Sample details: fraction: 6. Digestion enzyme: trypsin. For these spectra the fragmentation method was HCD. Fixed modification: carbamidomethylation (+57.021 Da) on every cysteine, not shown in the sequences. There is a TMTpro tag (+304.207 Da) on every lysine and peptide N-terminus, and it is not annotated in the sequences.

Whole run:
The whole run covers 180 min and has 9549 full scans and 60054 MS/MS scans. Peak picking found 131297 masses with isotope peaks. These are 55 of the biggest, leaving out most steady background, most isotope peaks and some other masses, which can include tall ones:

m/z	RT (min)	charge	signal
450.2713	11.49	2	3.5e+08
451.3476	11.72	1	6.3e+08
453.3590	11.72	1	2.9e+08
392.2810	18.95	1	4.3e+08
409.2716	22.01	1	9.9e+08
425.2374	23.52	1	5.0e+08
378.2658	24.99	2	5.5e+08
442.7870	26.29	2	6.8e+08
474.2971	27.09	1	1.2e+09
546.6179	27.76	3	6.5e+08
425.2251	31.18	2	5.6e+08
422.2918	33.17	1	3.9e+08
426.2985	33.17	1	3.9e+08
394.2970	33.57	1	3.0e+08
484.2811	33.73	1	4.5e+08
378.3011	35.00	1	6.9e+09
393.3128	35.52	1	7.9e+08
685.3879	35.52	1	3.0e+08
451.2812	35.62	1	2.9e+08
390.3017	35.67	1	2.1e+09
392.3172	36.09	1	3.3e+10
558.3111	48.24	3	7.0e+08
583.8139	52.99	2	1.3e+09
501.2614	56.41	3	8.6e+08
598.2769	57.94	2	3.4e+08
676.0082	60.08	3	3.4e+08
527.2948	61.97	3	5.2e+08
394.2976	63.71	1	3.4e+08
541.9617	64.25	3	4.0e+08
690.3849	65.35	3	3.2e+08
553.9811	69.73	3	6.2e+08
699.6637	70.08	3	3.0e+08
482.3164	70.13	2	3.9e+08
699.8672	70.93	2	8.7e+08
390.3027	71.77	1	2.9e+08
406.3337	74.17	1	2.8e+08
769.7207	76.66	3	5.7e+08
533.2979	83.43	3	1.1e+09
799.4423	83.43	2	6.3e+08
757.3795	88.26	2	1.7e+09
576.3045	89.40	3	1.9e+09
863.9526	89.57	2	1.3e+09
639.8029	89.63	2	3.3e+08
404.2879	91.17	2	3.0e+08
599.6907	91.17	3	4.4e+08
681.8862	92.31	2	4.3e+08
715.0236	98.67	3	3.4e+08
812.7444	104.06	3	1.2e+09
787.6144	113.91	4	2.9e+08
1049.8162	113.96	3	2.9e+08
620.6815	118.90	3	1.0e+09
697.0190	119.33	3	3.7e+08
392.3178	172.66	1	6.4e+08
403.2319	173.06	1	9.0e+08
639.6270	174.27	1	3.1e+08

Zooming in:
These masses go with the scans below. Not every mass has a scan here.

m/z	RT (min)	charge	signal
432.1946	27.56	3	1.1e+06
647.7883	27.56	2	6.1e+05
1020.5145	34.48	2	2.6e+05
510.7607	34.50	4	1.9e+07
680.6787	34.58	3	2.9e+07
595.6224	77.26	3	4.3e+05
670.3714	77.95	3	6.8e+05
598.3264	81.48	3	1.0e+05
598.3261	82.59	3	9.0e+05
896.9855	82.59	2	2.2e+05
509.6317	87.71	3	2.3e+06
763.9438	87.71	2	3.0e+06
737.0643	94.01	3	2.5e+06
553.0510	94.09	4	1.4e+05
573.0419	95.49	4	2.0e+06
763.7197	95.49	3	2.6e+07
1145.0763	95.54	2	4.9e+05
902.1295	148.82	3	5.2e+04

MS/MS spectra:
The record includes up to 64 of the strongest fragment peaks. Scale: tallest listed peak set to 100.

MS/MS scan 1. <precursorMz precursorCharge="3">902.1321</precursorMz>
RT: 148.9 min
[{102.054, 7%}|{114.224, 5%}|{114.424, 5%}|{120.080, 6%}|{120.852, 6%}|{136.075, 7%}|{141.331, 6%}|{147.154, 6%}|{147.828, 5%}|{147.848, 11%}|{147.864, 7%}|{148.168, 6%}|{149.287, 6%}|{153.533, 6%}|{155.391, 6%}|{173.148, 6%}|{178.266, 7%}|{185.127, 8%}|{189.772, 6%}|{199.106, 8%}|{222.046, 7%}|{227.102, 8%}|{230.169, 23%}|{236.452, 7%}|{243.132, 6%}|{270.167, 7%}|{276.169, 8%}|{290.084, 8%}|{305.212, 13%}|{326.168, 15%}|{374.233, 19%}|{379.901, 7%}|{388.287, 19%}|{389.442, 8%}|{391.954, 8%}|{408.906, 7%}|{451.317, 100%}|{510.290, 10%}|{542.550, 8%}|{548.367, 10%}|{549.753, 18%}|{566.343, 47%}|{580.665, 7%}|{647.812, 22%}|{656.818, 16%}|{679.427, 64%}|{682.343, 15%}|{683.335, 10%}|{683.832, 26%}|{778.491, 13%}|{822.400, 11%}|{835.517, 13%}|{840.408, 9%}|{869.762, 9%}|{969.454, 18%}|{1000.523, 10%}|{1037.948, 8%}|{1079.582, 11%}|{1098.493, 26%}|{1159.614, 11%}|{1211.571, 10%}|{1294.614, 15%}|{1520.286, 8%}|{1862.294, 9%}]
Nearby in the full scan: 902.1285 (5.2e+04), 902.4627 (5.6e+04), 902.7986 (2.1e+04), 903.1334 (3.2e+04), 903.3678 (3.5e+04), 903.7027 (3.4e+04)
Interpreted peaks:
y1	451.317
y2	566.343
y3	679.427
y4	778.491
y5	835.517
y7	1079.582
b3	682.343
b5	840.408
b6	969.454
b7	1098.493
b8	1211.571
b5-H2O	822.400
b7-H3PO4	1000.523
b9-H2O	1294.614
int(AI)	185.127
int(EL)	243.132
Imm-E	102.054
whole tag	305.212
Assignment: S(+79.97)PLSAEELTAIEDEGVLDK (prob. 0.95)

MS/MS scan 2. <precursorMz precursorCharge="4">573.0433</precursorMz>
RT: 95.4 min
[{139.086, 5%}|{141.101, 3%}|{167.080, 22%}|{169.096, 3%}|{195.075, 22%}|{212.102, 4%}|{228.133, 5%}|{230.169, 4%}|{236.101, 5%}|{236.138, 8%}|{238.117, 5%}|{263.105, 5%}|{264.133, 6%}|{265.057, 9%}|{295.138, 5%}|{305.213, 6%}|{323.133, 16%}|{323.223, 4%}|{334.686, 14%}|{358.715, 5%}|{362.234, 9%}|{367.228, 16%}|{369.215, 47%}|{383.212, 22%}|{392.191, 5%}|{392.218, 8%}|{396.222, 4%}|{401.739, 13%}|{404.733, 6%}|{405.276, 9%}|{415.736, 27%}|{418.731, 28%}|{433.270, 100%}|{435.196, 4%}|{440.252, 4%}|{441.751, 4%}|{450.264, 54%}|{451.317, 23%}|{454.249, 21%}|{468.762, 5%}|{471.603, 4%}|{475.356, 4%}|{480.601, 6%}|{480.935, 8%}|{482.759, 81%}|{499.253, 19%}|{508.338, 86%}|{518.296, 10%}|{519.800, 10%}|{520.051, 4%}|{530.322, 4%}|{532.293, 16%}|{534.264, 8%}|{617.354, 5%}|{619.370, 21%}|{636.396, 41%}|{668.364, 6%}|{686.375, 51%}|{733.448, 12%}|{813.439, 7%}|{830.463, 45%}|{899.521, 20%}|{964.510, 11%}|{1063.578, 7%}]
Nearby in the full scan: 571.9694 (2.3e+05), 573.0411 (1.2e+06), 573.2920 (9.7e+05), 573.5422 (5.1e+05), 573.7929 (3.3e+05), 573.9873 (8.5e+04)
Interpreted peaks:
y1	451.317
y2	508.338
y3	636.396
y4	733.448
y4++	367.228
y6++	499.253
b1	362.234
b2	433.270
b3	530.322
b4	617.354
y3-NH3	619.370
y4-NH3++	358.715
y5-H3PO4++	401.739
y6-H3PO4	899.521
y6-H3PO4++	450.264
b5-H3PO4	686.375
a2	405.276
int(AP-CO)	141.101
int(AP)	169.096
int(AGV)	228.133
int(S(+79.97)P)	265.057
int(PAAGV)	396.222
whole tag	305.213
Assignment: GAPSS(+79.97)PAAGVLPS(+79.97)PQGK (prob. 0.98)

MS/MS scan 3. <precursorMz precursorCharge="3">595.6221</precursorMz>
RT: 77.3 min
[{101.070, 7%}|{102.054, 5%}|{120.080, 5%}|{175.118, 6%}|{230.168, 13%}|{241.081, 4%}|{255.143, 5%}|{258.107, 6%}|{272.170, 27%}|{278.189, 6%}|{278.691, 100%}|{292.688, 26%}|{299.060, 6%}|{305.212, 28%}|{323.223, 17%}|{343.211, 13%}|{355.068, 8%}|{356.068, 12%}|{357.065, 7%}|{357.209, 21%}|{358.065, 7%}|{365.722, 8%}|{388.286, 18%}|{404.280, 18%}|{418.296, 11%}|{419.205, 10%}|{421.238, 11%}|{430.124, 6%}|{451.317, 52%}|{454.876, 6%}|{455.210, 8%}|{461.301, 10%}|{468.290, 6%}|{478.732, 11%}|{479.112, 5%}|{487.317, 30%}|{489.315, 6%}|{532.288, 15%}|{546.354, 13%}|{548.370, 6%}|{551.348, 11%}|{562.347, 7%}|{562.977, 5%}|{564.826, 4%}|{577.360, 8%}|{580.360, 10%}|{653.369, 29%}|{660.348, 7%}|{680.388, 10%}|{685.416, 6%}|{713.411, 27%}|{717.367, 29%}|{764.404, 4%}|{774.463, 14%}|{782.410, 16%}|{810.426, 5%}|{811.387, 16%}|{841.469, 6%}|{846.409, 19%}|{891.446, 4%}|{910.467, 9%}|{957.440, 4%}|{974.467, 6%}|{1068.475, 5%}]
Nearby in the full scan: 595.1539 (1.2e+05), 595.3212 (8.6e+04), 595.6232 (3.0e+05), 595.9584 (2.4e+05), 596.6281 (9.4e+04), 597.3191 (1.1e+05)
Interpreted peaks:
y1	175.118
y2	272.170
y3	419.205
y4	532.288
y5	660.348
y6	717.367
y7	846.409
y8	974.467
b1	418.296
b4	811.387
y2-NH3	255.143
y4-CH4SO	468.290
y6-CH4SO	653.369
y7-CH4SO	782.410
y8-CH4SO	910.467
y8-NH3	957.440
y8-H2O++	478.732
b2-H3PO4	487.317
b4-H3PO4	713.411
b5-H3PO4	841.469
Imm-Q	101.070
Imm-E	102.054
whole tag	305.212
Assignment: LS(+79.97)PEQEGQLM(+15.99)PR (prob. 0.99)

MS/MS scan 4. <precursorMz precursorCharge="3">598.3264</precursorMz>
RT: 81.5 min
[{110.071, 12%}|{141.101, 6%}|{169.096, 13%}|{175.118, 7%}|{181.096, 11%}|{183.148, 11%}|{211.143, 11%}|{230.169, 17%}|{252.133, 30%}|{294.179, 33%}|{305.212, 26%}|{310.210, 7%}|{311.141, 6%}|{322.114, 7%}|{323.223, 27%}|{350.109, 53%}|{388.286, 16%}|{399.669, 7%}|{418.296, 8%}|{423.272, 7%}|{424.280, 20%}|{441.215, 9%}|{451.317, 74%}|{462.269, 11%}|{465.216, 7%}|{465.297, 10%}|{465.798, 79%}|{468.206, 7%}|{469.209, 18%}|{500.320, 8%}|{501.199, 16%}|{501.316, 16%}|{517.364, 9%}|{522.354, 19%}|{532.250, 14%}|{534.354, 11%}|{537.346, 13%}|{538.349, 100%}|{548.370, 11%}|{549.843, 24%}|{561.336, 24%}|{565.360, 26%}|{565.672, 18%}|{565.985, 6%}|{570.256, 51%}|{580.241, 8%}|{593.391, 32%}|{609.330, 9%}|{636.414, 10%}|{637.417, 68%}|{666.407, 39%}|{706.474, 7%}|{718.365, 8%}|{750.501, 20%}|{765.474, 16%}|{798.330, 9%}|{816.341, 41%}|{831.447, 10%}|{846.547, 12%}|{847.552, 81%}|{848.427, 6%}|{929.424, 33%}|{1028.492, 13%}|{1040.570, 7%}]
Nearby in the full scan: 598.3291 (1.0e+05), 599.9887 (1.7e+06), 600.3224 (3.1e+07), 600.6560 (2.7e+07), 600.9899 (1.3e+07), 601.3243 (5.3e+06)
Interpreted peaks:
y1	451.317
y2	565.360
y3	666.407
y4	765.474
b5	816.341
b6	929.424
b7	1028.492
b5-H3PO4	718.365
b5-H2O	798.330
b6-H3PO4	831.447
whole tag	305.212
Assignment: TGGS(+79.97)EIVVTNK (prob. 0.60); alternatively T(+79.97)GGSEIVVTNK (prob. 0.35)
The site of the modification is ambiguous.

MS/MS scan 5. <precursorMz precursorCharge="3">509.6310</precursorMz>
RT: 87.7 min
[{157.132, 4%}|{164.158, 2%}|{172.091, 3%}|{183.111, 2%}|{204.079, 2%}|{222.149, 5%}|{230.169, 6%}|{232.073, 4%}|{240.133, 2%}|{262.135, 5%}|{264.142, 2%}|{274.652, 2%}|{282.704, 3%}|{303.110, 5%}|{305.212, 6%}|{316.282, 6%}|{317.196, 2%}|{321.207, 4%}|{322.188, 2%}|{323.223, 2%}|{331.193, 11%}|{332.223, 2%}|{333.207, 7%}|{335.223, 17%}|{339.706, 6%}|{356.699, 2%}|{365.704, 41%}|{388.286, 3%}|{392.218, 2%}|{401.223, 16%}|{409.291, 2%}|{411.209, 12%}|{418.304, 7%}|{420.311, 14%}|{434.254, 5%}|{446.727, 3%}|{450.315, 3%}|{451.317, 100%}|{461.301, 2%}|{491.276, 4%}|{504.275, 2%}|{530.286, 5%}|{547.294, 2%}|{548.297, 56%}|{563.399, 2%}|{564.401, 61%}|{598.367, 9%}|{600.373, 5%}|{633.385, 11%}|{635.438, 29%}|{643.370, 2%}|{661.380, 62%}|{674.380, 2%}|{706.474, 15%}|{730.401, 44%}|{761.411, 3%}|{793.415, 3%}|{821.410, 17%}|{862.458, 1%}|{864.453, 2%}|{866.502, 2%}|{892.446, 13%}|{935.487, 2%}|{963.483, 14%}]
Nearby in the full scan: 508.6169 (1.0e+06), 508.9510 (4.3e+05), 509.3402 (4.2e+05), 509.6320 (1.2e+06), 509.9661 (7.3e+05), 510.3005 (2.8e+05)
Interpreted peaks:
y1	451.317
y2	564.401
y2++	282.704
y3	635.438
y4	706.474
y5	866.502
b1	434.254
b2	491.276
b3	548.297
b4	661.380
b5	821.410
b6	892.446
b7	963.483
b3-H2O	530.286
b4-H2O	643.370
a4	633.385
a5	793.415
a6	864.453
a7	935.487
int(CA-CO)	204.079
int(CA)	232.073
int(CAA)	303.110
whole tag	305.212
Assignment: EGGLCAALK (prob. 0.99)

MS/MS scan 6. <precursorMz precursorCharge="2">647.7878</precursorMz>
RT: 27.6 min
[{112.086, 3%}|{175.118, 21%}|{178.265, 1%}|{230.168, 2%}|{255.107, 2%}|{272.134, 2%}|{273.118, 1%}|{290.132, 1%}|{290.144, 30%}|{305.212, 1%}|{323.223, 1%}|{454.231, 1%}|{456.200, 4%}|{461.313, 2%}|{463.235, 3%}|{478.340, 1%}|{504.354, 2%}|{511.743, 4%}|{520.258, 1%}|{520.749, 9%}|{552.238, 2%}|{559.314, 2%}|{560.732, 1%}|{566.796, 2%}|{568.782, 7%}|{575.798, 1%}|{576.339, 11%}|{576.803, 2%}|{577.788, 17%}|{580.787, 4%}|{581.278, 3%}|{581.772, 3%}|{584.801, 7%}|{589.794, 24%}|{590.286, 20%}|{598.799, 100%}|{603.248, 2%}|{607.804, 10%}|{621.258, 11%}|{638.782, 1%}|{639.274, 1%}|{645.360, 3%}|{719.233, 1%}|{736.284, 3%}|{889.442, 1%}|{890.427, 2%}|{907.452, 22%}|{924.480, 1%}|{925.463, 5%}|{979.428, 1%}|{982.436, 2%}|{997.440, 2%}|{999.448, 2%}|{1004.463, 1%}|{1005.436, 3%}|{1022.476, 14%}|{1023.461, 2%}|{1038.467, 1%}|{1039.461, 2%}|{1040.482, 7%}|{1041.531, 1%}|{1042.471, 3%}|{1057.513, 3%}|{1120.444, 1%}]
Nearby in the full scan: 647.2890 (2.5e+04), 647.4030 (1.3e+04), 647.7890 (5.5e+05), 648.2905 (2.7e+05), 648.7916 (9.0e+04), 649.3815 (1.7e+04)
Interpreted peaks:
y1	175.118
y2	290.144
y4	552.238
y5	719.233
b1	461.313
b2	576.339
b5	1005.436
b6++	560.732
y2-H2O	272.134
y2-NH3	273.118
y5-H3PO4	621.258
y6-H3PO4	736.284
b2-NH3	559.314
b3-H3PO4	645.360
b5-H3PO4	907.452
b5-H3PO4++	454.231
b6-H3PO4	1022.476
b6-H3PO4++	511.743
precursor-H3PO4++	598.799
precursor-H2O++	638.782
precursor-NH3++	639.274
Imm-R-NH3	112.086
whole tag	305.212
Assignment: RDS(+79.97)FDDR (prob. 0.99)

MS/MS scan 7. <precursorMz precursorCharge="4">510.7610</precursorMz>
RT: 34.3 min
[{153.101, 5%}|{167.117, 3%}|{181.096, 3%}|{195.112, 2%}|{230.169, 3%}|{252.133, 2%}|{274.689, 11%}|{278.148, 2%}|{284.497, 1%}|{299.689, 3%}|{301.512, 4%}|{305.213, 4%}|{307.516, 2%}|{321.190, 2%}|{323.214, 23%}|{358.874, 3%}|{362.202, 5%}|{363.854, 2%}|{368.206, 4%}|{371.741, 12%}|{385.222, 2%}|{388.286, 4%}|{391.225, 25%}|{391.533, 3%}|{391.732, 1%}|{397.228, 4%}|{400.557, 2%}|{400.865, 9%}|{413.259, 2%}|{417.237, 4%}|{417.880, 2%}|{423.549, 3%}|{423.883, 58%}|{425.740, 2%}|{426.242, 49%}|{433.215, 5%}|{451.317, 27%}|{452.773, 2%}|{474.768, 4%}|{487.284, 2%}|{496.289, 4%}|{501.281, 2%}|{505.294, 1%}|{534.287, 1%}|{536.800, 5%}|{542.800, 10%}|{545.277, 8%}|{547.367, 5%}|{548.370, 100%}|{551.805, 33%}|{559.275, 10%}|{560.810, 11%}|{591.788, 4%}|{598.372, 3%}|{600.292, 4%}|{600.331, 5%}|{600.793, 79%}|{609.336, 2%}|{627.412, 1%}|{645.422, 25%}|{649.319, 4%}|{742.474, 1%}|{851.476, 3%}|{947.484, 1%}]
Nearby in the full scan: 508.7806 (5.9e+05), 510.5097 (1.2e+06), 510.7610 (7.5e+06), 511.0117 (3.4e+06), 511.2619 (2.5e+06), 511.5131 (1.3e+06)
Interpreted peaks:
y1	451.317
y2	548.370
y2++	274.689
y3	645.422
y3++	323.214
y4	742.474
y4++	371.741
b2	598.372
b2++	299.689
b4++	391.732
b7++	559.275
y3-H2O	627.412
y5-H3PO4++	413.259
b5-H3PO4	851.476
b5-H3PO4++	426.242
b6-H3PO4++	474.768
b8-H3PO4++	600.793
b9-H3PO4++	649.319
int(PP-CO)	167.117
int(PP)	195.112
whole tag	305.213
Assignment: HRPSS(+79.97)PAT(+79.97)PPPK (prob. 0.95)

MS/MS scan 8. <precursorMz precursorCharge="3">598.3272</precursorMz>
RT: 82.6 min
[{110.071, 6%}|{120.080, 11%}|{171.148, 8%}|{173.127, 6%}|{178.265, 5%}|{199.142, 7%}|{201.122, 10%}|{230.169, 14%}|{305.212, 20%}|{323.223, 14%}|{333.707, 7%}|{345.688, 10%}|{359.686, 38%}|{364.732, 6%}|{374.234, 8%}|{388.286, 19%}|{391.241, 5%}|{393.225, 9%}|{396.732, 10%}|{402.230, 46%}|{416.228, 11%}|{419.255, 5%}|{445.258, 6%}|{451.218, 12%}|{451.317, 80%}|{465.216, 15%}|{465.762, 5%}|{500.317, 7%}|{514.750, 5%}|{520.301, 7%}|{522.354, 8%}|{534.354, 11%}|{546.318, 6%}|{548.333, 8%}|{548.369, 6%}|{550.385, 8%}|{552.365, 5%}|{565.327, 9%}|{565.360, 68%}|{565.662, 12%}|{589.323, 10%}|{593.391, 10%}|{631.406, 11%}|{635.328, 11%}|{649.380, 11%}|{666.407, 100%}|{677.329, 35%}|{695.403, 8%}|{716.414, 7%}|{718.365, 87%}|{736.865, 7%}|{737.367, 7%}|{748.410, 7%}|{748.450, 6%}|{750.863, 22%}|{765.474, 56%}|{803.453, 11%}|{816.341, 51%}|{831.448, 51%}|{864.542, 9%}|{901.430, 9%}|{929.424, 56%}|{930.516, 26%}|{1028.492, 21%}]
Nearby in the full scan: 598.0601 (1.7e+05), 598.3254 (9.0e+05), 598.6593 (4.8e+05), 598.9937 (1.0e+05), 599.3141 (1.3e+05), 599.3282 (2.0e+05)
Interpreted peaks:
y1	451.317
y2	565.360
y3	666.407
y3++	333.707
y4	765.474
y5	864.542
b3	520.301
b5	816.341
b6	929.424
b7	1028.492
y2-NH3	548.333
y3-NH3	649.380
y4-NH3	748.450
y4-H2O++	374.234
b4-H3PO4	589.323
b5-H3PO4	718.365
b6-H3PO4	831.448
b7-H3PO4	930.516
a6	901.430
precursor-H3PO4+++	565.662
int(VV-CO)	171.148
int(VT-CO)	173.127
int(VV)	199.142
int(VT)	201.122
whole tag	305.212
Assignment: TGGS(+79.97)EIVVTNK (prob. 0.95)

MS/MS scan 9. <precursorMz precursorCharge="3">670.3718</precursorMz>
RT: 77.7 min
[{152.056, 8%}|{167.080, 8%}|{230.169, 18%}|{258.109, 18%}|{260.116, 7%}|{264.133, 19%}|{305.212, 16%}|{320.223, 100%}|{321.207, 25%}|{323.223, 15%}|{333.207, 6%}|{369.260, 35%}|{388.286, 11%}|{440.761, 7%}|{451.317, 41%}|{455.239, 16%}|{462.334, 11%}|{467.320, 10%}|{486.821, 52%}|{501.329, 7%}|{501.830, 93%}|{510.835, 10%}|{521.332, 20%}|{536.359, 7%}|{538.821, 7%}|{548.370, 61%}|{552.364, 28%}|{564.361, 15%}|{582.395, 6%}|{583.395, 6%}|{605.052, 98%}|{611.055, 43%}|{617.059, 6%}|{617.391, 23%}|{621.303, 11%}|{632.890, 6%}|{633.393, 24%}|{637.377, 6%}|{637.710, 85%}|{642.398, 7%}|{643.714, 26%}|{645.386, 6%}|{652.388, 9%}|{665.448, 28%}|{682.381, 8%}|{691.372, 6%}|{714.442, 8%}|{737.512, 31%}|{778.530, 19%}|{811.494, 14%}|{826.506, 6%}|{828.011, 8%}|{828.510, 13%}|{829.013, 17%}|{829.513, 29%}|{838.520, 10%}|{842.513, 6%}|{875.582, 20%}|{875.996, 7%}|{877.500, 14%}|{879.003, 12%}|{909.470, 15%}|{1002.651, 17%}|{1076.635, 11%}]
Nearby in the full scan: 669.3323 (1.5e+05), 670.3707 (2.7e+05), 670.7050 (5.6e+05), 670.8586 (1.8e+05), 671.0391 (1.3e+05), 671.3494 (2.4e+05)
Interpreted peaks:
y1	451.317
y2	548.370
y5	909.470
y5++	455.239
b1	737.512
b1++	369.260
b3++	467.320
y3-H3PO4	617.391
y4-H3PO4	714.442
y5-H3PO4	811.494
b4-H3PO4	1002.651
b4-H3PO4++	501.830
b7-H3PO4++	682.381
precursor-H3PO4+++	637.710
whole tag	305.212
Assignment: KPVS(+79.97)PPS(+79.97)PK (prob. 0.99)

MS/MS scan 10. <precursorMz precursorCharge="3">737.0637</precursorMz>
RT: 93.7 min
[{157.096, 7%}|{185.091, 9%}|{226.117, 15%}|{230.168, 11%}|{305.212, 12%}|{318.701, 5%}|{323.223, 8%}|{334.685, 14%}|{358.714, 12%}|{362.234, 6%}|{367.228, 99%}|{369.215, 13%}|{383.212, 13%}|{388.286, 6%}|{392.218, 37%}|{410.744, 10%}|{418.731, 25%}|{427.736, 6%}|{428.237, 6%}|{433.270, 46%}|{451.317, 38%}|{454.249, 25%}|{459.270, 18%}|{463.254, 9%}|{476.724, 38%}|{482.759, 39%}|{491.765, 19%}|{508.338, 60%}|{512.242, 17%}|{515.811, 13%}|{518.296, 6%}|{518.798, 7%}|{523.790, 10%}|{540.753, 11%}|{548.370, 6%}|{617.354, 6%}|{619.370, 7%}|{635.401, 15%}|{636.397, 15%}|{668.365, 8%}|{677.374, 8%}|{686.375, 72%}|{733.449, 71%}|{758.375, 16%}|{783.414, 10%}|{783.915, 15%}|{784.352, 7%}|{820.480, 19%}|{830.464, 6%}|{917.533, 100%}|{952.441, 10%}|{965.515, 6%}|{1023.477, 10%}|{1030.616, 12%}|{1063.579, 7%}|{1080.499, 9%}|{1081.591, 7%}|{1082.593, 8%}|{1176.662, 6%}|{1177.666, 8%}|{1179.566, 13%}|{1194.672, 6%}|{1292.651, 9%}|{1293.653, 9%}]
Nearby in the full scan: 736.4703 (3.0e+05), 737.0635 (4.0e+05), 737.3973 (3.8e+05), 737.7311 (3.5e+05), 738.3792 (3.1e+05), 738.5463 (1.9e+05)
Compared with scan 2, the neutral mass is about 79.97 Da lighter. Recurring here: scan 2's b1, b2, b4, y1, y2, y3, y4 and y4++. Shifted by that mass, divided by the ion's charge: that scan's y6++ to 459.270.
Interpreted peaks:
y1	451.317
y2	508.338
y3	636.397
y3++	318.701
y4	733.449
y4++	367.228
y5	820.480
y5++	410.744
y6	917.533
y6++	459.270
y7	1030.616
y7++	515.811
b1	362.234
b2	433.270
b4	617.354
b5	784.352
b7	952.441
b8	1023.477
b9	1080.499
b10	1179.566
b11	1292.651
y3-NH3	619.370
y4-NH3++	358.714
b5-H3PO4	686.375
b10-H3PO4	1081.591
b11-H3PO4	1194.672
int(GV)	157.096
int(PS)	185.091
int(PQ)	226.117
whole tag	305.212
b10-H3PO4 M+1	1082.593
b11 M+1	1293.653
Assignment: GAPSS(+79.97)PAAGVLPSPQGK (prob. 0.98)

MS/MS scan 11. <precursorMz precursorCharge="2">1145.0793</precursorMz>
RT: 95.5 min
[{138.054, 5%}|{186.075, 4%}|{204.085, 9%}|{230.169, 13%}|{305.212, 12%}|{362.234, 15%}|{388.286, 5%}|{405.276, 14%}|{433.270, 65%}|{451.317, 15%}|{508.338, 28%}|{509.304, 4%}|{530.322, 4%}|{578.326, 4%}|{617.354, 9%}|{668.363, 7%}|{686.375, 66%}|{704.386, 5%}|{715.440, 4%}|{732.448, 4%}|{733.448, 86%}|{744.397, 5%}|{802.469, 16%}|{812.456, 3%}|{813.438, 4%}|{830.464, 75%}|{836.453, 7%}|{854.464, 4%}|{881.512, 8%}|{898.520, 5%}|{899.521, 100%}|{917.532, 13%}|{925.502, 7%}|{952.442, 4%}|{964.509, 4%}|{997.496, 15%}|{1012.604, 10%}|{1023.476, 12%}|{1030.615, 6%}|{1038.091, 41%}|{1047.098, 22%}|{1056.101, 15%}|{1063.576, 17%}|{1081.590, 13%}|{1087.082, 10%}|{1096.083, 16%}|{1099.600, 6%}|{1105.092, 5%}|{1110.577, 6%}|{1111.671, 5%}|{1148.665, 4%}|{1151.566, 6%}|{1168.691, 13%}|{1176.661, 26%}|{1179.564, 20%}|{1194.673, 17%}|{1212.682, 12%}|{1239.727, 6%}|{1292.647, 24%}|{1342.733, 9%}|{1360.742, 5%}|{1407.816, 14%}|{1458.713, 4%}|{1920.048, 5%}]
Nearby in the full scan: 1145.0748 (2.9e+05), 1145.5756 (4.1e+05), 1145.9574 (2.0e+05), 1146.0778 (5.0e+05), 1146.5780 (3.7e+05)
Same neutral mass as scan 2, in a different charge state and at about the same time. The peaks in common include that scan's b1, b2, b3, b4, y1, y2 and y4.
Interpreted peaks:
y1	451.317
y2	508.338
y4	733.448
y6	997.496
y7	1110.577
b1	362.234
b2	433.270
b3	530.322
b4	617.354
b7	952.442
b8	1023.476
b10	1179.564
b11	1292.647
y4-H2O	715.440
y5-H3PO4	802.469
y6-H3PO4	899.521
y7-H3PO4	1012.604
y8-H3PO4	1111.671
y9-H3PO4	1168.691
y10-H3PO4	1239.727
y12-H3PO4	1407.816
y12-H2O++	744.397
b5-H3PO4	686.375
b7-H3PO4	854.464
b8-H3PO4	925.502
b10-H3PO4	1081.590
b11-H3PO4	1194.673
b13-H3PO4	1458.713
a2	405.276
a10	1151.566
precursor-H3PO4++	1096.083
int(PAAGVL)	509.304
whole tag	305.212
Assignment: GAPSS(+79.97)PAAGVLPS(+79.97)PQGK (prob. 0.95)

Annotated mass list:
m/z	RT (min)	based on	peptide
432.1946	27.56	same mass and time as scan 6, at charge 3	RDS(+79.97)FDDR
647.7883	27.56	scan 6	RDS(+79.97)FDDR
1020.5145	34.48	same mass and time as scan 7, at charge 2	HRPSS(+79.97)PAT(+79.97)PPPK
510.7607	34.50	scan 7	HRPSS(+79.97)PAT(+79.97)PPPK
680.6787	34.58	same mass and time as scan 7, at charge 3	HRPSS(+79.97)PAT(+79.97)PPPK
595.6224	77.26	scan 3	LS(+79.97)PEQEGQLM(+15.99)PR
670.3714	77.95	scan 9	KPVS(+79.97)PPS(+79.97)PK
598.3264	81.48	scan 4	TGGS(+79.97)EIVVTNK (site uncertain)
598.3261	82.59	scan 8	TGGS(+79.97)EIVVTNK
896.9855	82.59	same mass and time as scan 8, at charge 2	TGGS(+79.97)EIVVTNK
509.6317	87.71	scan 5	EGGLCAALK
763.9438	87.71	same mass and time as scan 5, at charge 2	EGGLCAALK
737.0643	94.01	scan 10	GAPSS(+79.97)PAAGVLPSPQGK
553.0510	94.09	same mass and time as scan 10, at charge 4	GAPSS(+79.97)PAAGVLPSPQGK
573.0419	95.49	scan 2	GAPSS(+79.97)PAAGVLPS(+79.97)PQGK
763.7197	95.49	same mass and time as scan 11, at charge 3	GAPSS(+79.97)PAAGVLPS(+79.97)PQGK
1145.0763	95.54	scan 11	GAPSS(+79.97)PAAGVLPS(+79.97)PQGK
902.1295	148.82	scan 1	S(+79.97)PLSAEELTAIEDEGVLDK